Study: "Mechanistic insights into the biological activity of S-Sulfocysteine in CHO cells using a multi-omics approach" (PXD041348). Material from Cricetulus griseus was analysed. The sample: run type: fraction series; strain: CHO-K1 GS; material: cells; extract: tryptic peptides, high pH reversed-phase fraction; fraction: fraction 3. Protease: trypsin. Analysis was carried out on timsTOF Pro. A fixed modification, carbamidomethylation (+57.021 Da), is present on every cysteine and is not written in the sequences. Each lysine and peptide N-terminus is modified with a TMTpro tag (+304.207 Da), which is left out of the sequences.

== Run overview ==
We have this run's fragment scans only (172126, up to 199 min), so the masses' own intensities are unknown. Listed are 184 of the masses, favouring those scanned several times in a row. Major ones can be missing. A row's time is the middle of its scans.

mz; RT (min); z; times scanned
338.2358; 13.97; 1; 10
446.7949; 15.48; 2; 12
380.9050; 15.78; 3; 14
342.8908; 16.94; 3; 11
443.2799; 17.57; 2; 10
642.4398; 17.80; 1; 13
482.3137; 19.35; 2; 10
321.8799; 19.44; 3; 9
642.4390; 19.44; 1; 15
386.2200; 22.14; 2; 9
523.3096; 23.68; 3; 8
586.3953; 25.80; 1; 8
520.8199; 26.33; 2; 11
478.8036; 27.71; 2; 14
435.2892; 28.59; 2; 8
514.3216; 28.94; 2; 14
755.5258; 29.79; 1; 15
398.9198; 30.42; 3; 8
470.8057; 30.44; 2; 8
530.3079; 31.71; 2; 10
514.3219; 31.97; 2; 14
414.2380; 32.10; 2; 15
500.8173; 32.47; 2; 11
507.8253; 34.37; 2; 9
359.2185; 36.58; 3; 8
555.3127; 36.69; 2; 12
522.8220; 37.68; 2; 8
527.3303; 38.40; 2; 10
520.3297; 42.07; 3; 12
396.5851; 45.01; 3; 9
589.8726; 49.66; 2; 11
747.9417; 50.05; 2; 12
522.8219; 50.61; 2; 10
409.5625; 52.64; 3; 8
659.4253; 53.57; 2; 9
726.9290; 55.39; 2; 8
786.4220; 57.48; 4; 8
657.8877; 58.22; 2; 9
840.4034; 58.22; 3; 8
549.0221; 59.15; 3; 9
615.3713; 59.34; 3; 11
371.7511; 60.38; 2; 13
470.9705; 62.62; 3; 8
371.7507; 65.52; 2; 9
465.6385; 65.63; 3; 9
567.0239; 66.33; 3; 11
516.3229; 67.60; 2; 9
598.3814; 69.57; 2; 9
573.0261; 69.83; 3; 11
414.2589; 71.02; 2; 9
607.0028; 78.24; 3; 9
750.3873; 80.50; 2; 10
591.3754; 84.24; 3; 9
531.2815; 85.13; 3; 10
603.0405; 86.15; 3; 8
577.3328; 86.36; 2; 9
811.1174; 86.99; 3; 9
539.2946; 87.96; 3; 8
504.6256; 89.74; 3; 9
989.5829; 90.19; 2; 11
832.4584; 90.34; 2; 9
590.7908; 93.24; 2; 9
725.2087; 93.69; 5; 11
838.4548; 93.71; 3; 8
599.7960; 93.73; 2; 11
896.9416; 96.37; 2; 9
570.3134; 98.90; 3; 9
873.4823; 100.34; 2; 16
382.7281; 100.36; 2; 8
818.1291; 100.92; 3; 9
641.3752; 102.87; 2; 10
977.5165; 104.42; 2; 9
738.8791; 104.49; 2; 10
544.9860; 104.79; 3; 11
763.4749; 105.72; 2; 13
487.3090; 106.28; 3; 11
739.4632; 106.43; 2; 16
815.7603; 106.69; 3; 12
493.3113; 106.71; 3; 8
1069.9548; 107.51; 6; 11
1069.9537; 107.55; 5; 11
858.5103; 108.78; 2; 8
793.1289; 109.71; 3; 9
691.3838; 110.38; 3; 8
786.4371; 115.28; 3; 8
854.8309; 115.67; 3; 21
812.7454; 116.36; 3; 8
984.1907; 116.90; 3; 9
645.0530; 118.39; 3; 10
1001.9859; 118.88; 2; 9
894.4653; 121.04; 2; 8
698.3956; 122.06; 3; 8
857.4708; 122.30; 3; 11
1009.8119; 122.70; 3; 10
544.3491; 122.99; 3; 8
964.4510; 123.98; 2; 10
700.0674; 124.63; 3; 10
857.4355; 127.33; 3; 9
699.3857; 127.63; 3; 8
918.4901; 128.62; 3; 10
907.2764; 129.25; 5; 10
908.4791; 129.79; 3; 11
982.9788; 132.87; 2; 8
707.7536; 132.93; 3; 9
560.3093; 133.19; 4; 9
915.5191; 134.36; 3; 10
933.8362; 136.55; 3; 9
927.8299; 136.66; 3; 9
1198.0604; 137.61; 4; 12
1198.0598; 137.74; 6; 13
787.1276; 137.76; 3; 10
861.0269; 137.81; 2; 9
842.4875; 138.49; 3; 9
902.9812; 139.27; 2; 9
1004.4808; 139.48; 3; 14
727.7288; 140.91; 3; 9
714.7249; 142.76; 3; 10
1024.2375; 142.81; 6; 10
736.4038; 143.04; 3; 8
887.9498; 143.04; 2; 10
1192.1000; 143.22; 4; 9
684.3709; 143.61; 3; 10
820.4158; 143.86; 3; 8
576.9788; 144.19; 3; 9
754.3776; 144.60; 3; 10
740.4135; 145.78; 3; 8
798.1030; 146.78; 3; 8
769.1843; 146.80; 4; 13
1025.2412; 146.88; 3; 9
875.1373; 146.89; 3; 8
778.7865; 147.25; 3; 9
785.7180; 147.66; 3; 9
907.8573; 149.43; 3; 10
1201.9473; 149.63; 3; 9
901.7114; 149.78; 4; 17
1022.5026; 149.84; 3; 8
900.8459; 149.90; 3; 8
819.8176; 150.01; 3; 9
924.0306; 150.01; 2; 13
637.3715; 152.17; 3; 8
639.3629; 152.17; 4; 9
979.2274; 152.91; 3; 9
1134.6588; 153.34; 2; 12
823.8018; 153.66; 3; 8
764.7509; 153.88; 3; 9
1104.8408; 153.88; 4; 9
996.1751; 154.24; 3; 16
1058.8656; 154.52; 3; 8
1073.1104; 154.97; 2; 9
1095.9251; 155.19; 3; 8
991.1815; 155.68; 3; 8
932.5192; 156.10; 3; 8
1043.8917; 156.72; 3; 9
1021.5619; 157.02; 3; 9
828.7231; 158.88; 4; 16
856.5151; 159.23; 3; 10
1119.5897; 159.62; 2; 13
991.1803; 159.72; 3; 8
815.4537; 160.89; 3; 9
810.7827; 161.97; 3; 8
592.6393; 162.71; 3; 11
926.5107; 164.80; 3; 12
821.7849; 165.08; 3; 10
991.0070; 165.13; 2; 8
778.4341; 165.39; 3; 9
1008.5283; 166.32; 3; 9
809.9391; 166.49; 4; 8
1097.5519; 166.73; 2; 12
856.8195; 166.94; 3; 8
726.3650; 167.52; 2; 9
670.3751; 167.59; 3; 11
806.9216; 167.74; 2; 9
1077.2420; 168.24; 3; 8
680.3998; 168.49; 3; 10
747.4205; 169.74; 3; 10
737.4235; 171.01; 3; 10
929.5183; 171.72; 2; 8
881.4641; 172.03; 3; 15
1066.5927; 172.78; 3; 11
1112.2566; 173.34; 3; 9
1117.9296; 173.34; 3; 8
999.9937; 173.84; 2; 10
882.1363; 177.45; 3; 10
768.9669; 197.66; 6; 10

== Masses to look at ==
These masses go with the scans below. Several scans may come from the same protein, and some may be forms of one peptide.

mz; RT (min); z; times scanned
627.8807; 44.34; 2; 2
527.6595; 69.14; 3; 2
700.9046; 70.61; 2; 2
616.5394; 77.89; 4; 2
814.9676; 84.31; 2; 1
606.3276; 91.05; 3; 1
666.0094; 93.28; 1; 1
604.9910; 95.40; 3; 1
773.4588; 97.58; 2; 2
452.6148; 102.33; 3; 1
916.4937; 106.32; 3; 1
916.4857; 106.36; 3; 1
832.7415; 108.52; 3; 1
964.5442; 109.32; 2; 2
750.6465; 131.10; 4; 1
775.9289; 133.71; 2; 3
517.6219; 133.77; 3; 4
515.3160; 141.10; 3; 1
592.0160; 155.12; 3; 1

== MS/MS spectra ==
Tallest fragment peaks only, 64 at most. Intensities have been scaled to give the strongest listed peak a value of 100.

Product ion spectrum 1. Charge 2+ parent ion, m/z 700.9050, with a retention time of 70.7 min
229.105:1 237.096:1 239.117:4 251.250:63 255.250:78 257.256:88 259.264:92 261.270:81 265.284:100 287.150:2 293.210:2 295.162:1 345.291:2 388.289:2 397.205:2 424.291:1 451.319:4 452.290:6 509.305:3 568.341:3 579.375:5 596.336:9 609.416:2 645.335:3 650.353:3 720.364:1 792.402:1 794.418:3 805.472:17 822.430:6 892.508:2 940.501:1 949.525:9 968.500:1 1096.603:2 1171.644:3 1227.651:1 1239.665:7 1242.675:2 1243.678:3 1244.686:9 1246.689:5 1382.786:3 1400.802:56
Suggested sequence: FGSPEQK (highly likely)
Ion assignments: [(424.291, "a1"), (451.319, "y1"), (509.305, "b2"), (568.341, "a3"), (579.375, "y2"), (596.336, "b3"), (805.472, "y4"), (822.430, "b5"), (892.508, "y5"), (949.525, "y6"), (1400.802, "prec")]

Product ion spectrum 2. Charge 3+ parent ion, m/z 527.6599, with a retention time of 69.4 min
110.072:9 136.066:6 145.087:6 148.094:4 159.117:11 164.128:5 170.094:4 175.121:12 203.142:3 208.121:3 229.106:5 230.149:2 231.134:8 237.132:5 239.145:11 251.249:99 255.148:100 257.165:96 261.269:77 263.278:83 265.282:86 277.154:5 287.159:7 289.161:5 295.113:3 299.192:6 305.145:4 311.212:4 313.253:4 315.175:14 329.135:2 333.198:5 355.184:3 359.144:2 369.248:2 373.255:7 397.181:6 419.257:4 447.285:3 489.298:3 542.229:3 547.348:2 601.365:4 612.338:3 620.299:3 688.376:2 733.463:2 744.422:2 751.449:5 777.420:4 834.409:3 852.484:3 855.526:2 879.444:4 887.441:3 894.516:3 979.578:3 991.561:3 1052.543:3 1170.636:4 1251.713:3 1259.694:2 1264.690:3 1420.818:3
Suggested sequence: NKELDVVR (highly likely)
Ion assignments: [(175.121, "y1"), (257.165, "y2-NH3"), (373.255, "y3"), (419.257, "b1"), (547.348, "b4²⁺"), (601.365, "y5")]

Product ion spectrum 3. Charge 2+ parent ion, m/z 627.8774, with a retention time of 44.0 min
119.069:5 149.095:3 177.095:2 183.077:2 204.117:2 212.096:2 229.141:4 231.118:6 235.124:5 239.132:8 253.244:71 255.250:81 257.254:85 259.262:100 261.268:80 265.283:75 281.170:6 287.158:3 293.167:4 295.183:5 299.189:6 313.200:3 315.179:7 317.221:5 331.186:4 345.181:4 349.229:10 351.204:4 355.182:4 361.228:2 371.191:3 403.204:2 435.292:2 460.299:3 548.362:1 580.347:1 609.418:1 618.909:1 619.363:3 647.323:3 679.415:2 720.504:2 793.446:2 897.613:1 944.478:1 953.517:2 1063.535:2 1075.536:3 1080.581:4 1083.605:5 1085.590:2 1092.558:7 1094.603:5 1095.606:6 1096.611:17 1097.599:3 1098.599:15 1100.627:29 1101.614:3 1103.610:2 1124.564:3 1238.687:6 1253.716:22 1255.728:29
Suggested sequence: unknown

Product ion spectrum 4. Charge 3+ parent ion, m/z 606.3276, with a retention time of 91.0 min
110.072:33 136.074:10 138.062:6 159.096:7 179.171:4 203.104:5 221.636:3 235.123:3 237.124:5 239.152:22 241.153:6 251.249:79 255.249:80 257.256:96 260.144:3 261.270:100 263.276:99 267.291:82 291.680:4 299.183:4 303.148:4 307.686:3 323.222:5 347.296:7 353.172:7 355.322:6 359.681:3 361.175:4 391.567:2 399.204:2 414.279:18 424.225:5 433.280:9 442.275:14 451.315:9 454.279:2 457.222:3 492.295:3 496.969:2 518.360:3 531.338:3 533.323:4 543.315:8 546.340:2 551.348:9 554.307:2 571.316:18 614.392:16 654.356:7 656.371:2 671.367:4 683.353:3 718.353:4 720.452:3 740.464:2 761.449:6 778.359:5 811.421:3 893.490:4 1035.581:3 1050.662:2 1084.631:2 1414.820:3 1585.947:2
Suggested sequence: HEM[Oxidation]LREELRQR (more likely than not)
Ion assignments: [(110.072, "imm(H)"), (359.681, "b3²⁺"), (414.279, "a1"), (442.275, "b1"), (543.315, "a2"), (571.316, "b2"), (654.356, "b3-CH4SO"), (718.353, "b3")]

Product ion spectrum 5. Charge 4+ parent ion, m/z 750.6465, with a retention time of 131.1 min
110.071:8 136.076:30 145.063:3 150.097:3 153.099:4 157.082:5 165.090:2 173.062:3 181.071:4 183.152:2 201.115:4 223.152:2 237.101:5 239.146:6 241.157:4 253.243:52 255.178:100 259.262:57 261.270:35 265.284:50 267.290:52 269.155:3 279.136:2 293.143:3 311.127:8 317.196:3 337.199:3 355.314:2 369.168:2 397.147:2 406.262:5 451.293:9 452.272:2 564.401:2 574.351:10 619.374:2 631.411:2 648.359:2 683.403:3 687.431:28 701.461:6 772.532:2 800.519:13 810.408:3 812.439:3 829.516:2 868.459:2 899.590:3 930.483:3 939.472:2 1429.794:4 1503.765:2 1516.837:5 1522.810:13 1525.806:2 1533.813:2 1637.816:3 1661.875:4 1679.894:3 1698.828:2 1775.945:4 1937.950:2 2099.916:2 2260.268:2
Suggested sequence: TPALIVYGDQDPMGSSSFQHLK (almost certain)
Ion assignments: [(110.071, "imm(H)"), (136.076, "imm(Y)"), (406.262, "b1"), (564.401, "y2"), (574.351, "b3"), (687.431, "b4"), (701.461, "y3"), (800.519, "b5"), (810.408, "y12-H2O²⁺"), (829.516, "y4"), (899.590, "b6"), (1522.810, "y11"), (1637.816, "y12"), (1937.950, "y15")]

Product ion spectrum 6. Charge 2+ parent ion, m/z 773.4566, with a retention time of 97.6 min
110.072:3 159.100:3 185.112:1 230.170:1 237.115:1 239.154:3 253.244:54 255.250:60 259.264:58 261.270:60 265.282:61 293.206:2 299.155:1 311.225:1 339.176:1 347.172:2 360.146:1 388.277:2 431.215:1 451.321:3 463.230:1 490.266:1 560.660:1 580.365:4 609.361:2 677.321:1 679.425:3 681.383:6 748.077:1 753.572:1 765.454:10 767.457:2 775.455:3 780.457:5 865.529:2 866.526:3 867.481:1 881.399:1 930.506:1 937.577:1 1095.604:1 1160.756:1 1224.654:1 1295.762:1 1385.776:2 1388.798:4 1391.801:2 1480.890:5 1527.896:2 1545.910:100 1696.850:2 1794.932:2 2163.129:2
Suggested sequence: TGFAVSVEK (highly likely)
Ion assignments: [(451.321, "y1"), (580.365, "y2"), (679.425, "y3"), (681.383, "b4"), (780.457, "b5"), (865.529, "y5"), (867.481, "b6"), (1095.604, "b8"), (1545.910, "prec")]

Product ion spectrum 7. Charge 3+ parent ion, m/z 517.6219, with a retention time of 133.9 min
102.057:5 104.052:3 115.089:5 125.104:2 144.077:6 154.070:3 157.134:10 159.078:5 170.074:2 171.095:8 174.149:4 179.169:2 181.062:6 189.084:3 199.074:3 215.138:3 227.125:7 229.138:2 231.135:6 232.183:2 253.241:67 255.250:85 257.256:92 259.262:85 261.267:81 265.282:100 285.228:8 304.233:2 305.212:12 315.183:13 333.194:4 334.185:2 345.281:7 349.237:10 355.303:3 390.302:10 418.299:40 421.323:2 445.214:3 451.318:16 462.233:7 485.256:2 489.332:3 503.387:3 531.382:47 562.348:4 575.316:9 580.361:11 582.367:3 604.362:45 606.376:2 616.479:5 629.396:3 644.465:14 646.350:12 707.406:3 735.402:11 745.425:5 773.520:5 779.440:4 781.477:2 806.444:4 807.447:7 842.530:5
Suggested sequence: LADMAVALESAR (almost certain)
Ion assignments: [(104.052, "imm(M)"), (315.183, "y3-H2O"), (333.194, "y3"), (390.302, "a1"), (418.299, "b1"), (462.233, "y4"), (489.332, "b2"), (575.316, "y5"), (604.362, "b3"), (646.350, "y6"), (707.406, "a4"), (735.402, "b4"), (745.425, "y7"), (806.444, "b5")]

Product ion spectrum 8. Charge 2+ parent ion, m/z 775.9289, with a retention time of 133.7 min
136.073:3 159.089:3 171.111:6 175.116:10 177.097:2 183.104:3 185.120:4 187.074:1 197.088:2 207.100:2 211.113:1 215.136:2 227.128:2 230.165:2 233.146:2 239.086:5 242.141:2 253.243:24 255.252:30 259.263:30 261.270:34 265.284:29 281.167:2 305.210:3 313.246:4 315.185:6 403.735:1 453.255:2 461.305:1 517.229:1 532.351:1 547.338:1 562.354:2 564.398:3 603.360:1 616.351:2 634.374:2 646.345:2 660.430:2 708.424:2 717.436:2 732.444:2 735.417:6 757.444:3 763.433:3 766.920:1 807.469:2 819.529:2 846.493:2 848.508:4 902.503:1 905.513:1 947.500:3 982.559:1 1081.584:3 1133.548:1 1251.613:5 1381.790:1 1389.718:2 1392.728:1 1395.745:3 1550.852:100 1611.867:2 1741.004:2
Suggested sequence: LADMAVALESAR (highly likely)
Ion assignments: [(175.116, "y1"), (646.345, "y6"), (735.417, "b4"), (766.920, "prec-H2O²⁺"), (905.513, "b6"), (947.500, "y9"), (1133.548, "y11"), (1550.852, "prec")]

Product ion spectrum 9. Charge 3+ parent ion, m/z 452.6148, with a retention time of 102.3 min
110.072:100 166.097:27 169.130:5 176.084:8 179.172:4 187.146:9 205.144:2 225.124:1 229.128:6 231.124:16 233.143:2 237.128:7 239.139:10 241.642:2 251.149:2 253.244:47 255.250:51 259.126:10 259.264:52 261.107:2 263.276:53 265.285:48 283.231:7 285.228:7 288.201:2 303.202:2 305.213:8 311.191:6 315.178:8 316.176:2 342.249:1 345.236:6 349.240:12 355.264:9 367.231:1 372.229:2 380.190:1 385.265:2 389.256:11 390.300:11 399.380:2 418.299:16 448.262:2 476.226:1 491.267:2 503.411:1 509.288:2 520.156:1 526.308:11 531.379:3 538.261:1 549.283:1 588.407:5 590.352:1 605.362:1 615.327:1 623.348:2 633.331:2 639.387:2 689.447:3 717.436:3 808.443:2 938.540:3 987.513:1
Suggested sequence: LLGELHTLR (almost certain)
Ion assignments: [(110.072, "imm(H)"), (288.201, "y2"), (305.213, "whole tag"), (311.191, "y5-H2O²⁺"), (372.229, "y3-NH3"), (380.190, "int. ELH"), (389.256, "y3"), (390.300, "a1"), (418.299, "b1"), (509.288, "y4-NH3"), (526.308, "y4"), (531.379, "b2"), (588.407, "b3"), (639.387, "y5"), (689.447, "a4"), (717.436, "b4"), (808.443, "y7-NH3"), (938.540, "y8")]

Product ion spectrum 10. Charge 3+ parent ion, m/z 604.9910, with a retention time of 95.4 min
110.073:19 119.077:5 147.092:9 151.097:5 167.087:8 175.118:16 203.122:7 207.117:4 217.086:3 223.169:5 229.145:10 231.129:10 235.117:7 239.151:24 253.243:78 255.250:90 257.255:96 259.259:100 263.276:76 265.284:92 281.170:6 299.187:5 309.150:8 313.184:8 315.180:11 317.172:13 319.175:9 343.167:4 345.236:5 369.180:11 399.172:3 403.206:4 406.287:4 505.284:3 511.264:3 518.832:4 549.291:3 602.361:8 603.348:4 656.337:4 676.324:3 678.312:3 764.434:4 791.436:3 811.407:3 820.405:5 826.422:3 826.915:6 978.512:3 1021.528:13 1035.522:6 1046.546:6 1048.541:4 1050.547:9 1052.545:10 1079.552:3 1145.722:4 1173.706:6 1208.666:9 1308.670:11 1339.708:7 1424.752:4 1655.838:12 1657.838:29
Suggested sequence: AEMRPSFSELVSR (highly likely)
Ion assignments: [(175.118, "y1"), (229.145, "y4-NH3²⁺"), (511.264, "y9²⁺"), (603.348, "y5"), (811.407, "b12-NH3²⁺"), (820.405, "y7-NH3"), (1021.528, "y9"), (1308.670, "y11")]

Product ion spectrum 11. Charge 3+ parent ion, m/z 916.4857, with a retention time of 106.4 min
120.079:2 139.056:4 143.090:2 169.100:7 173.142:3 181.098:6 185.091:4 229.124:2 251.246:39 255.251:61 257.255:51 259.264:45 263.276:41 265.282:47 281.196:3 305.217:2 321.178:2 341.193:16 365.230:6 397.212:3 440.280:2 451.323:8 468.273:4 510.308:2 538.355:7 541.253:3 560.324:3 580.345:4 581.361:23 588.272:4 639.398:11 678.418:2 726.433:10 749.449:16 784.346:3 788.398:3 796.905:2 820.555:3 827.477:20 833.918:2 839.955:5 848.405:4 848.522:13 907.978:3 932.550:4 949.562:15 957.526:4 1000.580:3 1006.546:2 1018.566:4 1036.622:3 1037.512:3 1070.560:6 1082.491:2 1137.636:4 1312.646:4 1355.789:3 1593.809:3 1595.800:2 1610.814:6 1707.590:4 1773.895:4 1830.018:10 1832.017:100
Suggested sequence: YIPAVTSTPTVNENETSTSK (almost certain)
Ion assignments: [(440.280, "a1"), (451.323, "y1"), (468.273, "b1"), (538.355, "y2"), (581.361, "b2"), (639.398, "y3"), (678.418, "b3"), (726.433, "y4"), (749.449, "b4"), (796.905, "y12-H2O²⁺"), (827.477, "y5"), (848.522, "b5"), (949.562, "b6"), (1070.560, "y7"), (1137.636, "b8"), (1593.809, "y12-NH3"), (1610.814, "y12")]

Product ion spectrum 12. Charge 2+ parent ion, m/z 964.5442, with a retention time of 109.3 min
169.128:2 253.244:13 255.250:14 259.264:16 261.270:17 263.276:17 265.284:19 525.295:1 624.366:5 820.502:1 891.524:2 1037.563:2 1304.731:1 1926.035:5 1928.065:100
Suggested sequence: GYVPVAPICTDK (highly likely)
Ion assignments: [(525.295, "b2"), (624.366, "b3"), (820.502, "b5"), (891.524, "b6"), (1037.563, "y6"), (1304.731, "y9")]

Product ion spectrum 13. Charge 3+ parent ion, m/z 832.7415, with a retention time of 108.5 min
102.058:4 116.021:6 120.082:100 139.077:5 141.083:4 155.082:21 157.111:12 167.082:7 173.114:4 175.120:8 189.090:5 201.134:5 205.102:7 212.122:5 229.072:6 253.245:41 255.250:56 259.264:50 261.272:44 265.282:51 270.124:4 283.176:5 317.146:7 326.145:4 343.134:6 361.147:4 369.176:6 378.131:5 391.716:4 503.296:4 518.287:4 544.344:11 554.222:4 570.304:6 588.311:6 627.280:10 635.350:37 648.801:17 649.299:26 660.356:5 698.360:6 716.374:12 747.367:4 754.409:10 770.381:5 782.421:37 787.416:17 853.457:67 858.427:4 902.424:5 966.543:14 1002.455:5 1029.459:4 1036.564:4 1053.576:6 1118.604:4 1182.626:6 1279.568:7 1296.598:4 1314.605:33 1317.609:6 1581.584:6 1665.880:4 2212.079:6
Suggested sequence: IGCFALSEPGNGSDAGAAST[Dehydrated]TAR (less likely); or IGCFALSEPGNGSDAGAASTT[Dehydrated]AR (less likely); or IGCFALSEPGNGSDAGAAS[Dehydrated]TTAR (less likely)
The peaks do not settle the modification site.
Ion assignments for the leading candidate: [(120.082, "imm(F)"), (155.082, "int. PG"), (175.120, "y1"), (326.145, "int. PGNG"), (570.304, "y6-H2O"), (588.311, "y6"), (635.350, "b3"), (648.801, "y15-H2O²⁺"), (649.299, "y15-NH3²⁺"), (698.360, "y8-H2O"), (716.374, "y8"), (770.381, "y9-NH3"), (782.421, "b4"), (787.416, "y9"), (853.457, "b5"), (902.424, "y10"), (966.543, "b6"), (1002.455, "y21-H2O²⁺"), (1029.459, "y12-NH3"), (1053.576, "b7"), (1182.626, "b8"), (1296.598, "y15-H2O"), (1314.605, "y15")]

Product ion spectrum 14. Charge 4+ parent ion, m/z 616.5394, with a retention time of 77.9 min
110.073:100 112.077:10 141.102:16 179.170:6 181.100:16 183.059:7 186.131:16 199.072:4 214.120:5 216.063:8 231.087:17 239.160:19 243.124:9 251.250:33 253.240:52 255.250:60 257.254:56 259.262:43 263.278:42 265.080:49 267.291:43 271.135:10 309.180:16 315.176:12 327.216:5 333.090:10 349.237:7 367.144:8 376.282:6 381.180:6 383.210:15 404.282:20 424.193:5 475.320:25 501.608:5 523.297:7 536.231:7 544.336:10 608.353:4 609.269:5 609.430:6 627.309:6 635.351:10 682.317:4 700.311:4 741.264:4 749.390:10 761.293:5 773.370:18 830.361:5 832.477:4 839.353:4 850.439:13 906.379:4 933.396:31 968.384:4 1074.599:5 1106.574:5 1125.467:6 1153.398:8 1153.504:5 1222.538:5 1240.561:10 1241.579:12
Suggested sequence: VACNTCNVVAHCFENAHR (almost certain)
Ion assignments: [(110.073, "imm(H)"), (376.282, "a1"), (383.210, "y3"), (404.282, "b1"), (475.320, "b2"), (609.269, "y5-NH3"), (635.351, "b3"), (749.390, "b4"), (773.370, "y6"), (850.439, "b5"), (906.379, "y15-NH3²⁺"), (933.396, "y7"), (1222.538, "y10-H2O"), (1240.561, "y10")]

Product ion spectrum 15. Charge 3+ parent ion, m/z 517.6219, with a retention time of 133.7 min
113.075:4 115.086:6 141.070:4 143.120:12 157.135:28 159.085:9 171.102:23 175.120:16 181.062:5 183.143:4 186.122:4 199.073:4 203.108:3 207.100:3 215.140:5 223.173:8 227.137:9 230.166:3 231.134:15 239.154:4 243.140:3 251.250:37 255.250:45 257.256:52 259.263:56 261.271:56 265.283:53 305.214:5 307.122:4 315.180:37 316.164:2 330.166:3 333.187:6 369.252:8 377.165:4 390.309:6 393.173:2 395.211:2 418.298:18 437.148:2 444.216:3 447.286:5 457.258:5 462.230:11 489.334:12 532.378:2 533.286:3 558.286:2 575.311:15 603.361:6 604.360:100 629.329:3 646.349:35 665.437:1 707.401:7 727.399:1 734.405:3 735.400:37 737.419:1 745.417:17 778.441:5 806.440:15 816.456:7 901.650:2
Same precursor as scan 7 and at about the same time. Shared peaks include that scan's b3, b4, b5, y3, y4, y5, y6 and y7.
Suggested sequence: LADMAVALESAR (almost certain)
Ion assignments: [(175.120, "y1"), (305.214, "whole tag"), (315.180, "y3-H2O"), (316.164, "y3-NH3"), (330.166, "int. LES"), (333.187, "y3"), (418.298, "b1"), (444.216, "y4-H2O"), (462.230, "y4"), (489.334, "b2"), (558.286, "y5-NH3"), (575.311, "y5"), (604.360, "b3"), (629.329, "y6-NH3"), (646.349, "y6"), (707.401, "a4"), (735.400, "b4"), (745.417, "y7"), (778.441, "a5"), (806.440, "b5"), (816.456, "y8")]

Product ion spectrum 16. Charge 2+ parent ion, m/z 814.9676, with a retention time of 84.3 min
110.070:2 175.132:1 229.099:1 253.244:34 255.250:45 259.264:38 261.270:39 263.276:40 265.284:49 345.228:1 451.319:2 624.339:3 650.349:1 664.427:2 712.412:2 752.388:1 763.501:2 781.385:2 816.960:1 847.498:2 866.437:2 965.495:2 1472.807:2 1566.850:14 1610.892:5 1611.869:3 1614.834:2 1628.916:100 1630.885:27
Suggested sequence: GFDQNVNVK (more likely than not)
Ion assignments: [(451.319, "y1"), (624.339, "b3"), (664.427, "y3"), (752.388, "b4"), (763.501, "y4"), (866.437, "b5"), (965.495, "b6"), (1628.916, "prec")]

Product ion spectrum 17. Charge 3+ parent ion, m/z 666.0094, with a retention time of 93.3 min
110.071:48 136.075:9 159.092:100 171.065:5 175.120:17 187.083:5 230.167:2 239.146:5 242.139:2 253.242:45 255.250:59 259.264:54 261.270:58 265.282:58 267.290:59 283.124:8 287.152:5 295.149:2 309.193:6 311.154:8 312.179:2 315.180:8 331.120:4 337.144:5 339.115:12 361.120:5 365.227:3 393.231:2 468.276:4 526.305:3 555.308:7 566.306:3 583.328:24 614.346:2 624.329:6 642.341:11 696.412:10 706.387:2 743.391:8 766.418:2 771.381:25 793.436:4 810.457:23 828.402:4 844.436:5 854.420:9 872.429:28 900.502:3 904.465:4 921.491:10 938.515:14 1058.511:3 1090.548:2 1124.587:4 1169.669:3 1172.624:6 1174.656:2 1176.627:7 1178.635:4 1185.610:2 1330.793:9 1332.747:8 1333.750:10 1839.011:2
Suggested sequence: YSSETWQNLGTLHR (almost certain)
Ion assignments: [(110.071, "imm(H)"), (136.075, "imm(Y)"), (159.092, "imm(W)"), (175.120, "y1"), (295.149, "y2-NH3"), (312.179, "y2"), (468.276, "b1"), (526.305, "y4"), (555.308, "b2"), (566.306, "y5-NH3"), (583.328, "y5"), (614.346, "a3"), (624.329, "b3-H2O"), (642.341, "b3"), (696.412, "y6"), (743.391, "a4"), (771.381, "b4"), (793.436, "y7-NH3"), (810.457, "y7"), (844.436, "a5"), (854.420, "b5-H2O"), (872.429, "b5"), (921.491, "y8-NH3"), (938.515, "y8"), (1058.511, "b6"), (1124.587, "y9")]

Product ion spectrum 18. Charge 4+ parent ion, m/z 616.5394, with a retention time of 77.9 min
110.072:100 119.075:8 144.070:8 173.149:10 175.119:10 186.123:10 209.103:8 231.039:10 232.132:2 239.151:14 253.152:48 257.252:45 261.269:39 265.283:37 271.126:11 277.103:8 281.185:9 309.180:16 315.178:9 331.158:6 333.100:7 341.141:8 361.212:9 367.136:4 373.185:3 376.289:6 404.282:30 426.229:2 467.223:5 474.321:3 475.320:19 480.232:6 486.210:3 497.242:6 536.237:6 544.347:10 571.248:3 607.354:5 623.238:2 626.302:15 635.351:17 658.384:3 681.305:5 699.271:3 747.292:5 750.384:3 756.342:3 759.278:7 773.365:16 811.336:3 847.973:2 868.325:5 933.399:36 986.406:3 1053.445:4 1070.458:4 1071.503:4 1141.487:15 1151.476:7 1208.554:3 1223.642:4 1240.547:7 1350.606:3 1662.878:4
Same precursor as scan 14 and at about the same time. Recurring here: scan 14's b1, b2, b3, y6 and y7.
Suggested sequence: VACNTCNVVAHCFENAHR (almost certain)
Ion assignments: [(110.072, "imm(H)"), (175.119, "y1"), (209.103, "int. AH"), (376.289, "a1"), (404.282, "b1"), (475.320, "b2"), (480.232, "y4-NH3"), (571.248, "y9²⁺"), (607.354, "a3"), (626.302, "y5"), (635.351, "b3"), (756.342, "y6-NH3"), (773.365, "y6"), (933.399, "y7"), (986.406, "y16-NH3²⁺"), (1070.458, "y8"), (1141.487, "y9")]

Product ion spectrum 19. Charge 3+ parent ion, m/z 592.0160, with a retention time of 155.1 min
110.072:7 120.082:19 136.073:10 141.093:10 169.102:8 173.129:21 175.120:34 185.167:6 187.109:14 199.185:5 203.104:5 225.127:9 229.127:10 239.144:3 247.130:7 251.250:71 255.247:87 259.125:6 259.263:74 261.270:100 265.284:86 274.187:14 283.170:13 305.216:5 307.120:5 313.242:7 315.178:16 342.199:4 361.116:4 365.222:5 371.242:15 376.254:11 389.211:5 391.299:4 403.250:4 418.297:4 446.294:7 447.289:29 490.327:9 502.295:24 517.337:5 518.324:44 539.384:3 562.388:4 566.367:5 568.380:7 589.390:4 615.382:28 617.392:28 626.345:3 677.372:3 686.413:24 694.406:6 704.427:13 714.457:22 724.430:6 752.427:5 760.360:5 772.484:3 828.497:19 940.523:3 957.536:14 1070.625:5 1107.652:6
Suggested sequence: AAAVSLENVLLDVR (almost certain)
Ion assignments: [(175.120, "y1"), (274.187, "y2"), (305.216, "whole tag"), (376.254, "b1"), (389.211, "y3"), (447.289, "b2"), (490.327, "a3"), (502.295, "y4"), (518.324, "b3"), (615.382, "y5"), (617.392, "b4"), (686.413, "b5-H2O"), (704.427, "b5"), (714.457, "y6"), (828.497, "y7"), (940.523, "y8-NH3"), (957.536, "y8"), (1070.625, "y9")]

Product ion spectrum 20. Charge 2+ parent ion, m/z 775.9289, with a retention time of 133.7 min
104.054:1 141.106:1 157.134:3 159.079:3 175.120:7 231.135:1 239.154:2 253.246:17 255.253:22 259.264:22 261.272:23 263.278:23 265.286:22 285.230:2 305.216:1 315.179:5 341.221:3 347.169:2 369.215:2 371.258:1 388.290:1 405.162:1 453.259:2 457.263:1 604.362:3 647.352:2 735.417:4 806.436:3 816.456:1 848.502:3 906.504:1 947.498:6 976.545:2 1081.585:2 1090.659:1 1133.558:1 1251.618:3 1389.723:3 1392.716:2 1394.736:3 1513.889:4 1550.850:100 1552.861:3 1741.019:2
Same precursor as scan 8 and at about the same time. Recurring here: scan 8's y1, y9 and y11.
Suggested sequence: LADMAVALESAR (highly likely)
Ion assignments: [(104.054, "imm(M)"), (175.120, "y1"), (305.216, "whole tag"), (315.179, "y3-H2O"), (604.362, "b3"), (806.436, "b5"), (816.456, "y8"), (947.498, "y9"), (976.545, "b7"), (1133.558, "y11"), (1550.850, "prec")]

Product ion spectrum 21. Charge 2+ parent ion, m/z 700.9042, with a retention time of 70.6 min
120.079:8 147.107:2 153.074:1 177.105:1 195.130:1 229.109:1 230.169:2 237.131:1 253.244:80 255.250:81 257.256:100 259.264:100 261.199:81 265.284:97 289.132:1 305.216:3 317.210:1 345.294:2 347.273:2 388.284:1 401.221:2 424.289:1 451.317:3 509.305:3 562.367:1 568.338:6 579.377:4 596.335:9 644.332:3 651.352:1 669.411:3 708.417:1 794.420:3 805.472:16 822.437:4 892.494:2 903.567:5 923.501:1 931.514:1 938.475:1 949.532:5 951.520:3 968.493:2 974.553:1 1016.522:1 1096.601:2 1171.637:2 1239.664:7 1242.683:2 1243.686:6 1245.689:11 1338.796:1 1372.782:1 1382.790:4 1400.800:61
The same precursor as scan 1 and at about the same time. The peaks in common include scan 1's b2, b3, b5, y1, y2, y4, y5 and y6.
Suggested sequence: FGSPEQK (highly likely)
Ion assignments: [(120.079, "imm(F)"), (305.216, "whole tag"), (424.289, "a1"), (451.317, "y1"), (509.305, "b2"), (568.338, "a3"), (579.377, "y2"), (596.335, "b3"), (708.417, "y3"), (805.472, "y4"), (822.437, "b5"), (892.494, "y5"), (931.514, "y6-H2O"), (949.532, "y6"), (1400.800, "prec")]

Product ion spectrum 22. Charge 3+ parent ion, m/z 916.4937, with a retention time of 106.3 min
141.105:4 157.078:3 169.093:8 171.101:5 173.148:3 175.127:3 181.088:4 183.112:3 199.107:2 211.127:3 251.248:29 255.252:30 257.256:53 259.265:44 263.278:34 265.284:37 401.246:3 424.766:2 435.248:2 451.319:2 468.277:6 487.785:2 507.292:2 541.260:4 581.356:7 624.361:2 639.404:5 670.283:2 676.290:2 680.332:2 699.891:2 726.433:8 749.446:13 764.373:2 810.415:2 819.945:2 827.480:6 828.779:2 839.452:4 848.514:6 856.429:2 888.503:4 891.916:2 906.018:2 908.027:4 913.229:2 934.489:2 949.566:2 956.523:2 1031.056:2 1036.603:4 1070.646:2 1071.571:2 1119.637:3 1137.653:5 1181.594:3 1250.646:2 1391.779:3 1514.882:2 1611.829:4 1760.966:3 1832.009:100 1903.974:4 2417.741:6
Same precursor as scan 11 and at about the same time. Recurring here: scan 11's b4, b5, b6, b8, y1, y3, y4 and y5.
Suggested sequence: YIPAVTSTPTVNENETSTSK (highly likely)
Ion assignments: [(451.319, "y1"), (468.277, "b1"), (581.356, "b2"), (639.404, "y3"), (726.433, "y4"), (749.446, "b4"), (827.480, "y5"), (848.514, "b5"), (856.429, "y13²⁺"), (949.566, "b6"), (956.523, "y6"), (1036.603, "b7"), (1119.637, "b8-H2O"), (1137.653, "b8"), (1181.594, "y8-H2O"), (1903.974, "b15-NH3")]

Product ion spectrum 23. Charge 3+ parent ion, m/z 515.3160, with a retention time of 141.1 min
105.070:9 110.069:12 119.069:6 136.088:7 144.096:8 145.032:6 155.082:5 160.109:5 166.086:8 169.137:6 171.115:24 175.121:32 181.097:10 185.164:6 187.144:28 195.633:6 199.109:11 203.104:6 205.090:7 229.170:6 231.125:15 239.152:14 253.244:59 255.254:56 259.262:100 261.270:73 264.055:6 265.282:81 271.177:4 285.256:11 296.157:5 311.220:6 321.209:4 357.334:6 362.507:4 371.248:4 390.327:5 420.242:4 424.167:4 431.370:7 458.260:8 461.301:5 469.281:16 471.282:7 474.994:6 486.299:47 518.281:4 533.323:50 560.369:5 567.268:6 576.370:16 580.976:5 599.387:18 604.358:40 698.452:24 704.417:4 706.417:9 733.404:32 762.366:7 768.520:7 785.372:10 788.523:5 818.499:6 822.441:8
Suggested sequence: IDAELVLPTIR (almost certain)
Ion assignments: [(175.121, "y1"), (271.177, "y2-NH3"), (469.281, "y4-NH3"), (486.299, "y4"), (533.323, "b2"), (576.370, "a3"), (599.387, "y5"), (604.358, "b3"), (698.452, "y6"), (733.404, "b4")]

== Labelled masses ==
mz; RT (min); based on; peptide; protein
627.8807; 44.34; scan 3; unassigned; -
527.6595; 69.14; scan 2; NKELDVVR; Fmnl2
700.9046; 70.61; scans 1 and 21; FGSPEQK; Acads
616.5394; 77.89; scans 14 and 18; VACNTCNVVAHCFENAHR; Top3b
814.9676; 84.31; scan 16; GFDQNVNVK (uncertain); Psmc4, if the peptide is right
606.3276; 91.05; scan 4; HEM[Oxidation]LREELRQR (uncertain); Pcm1, if the peptide is right
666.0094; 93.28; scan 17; YSSETWQNLGTLHR; Abhd14b
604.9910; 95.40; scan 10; AEMRPSFSELVSR; Met
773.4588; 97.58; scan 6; TGFAVSVEK; Pcm1
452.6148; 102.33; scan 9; LLGELHTLR; Pcm1
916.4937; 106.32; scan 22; YIPAVTSTPTVNENETSTSK; Pcm1
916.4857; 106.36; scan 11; YIPAVTSTPTVNENETSTSK; Pcm1
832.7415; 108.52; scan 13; IGCFALSEPGNGSDAGAAST[Dehydrated]TAR (site uncertain); Acads
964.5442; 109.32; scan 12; GYVPVAPICTDK; Abhd14b
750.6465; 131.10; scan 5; TPALIVYGDQDPMGSSSFQHLK; Abhd14b
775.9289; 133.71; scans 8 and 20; LADMAVALESAR; Acads
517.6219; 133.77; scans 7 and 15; LADMAVALESAR; Acads
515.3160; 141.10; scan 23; IDAELVLPTIR; Top3b
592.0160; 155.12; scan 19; AAAVSLENVLLDVR; Fmnl2

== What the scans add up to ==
- Scans 1, 7, 8, 13, 15, 20 and 21: 3 peptides of Short-chain specific acyl-CoA dehydrogenase, mitochondrial (Acads, G3HI59). These scans cover residues 130-136, 149-171 and 314-325 of its 412 residues.
- Scans 2 and 19: 2 peptides of Formin-like 2 (Fmnl2, A0A8C2N4J5). These scans cover residues 431-438 and 889-902 of its 1090 residues.
- Scans 5, 12 and 17: 3 peptides of Putative protein-lysine deacylase ABHD14B (Abhd14b, G3H894). These scans cover residues 43-56, 130-141 and 152-173 of its 210 residues.
- Scans 6, 9, 11 and 22: 3 peptides of Pericentriolar material 1 protein isoform X1 (Pcm1, A0A9J7F475). These scans cover residues 545-553, 922-941 and 1359-1367 of its 2162 residues. Scan 4 may belong here too.
- Scans 14, 18 and 23: 2 peptides of DNA topoisomerase (Top3b, G3HFY0). These scans cover residues 551-561 and 746-763 of its 862 residues.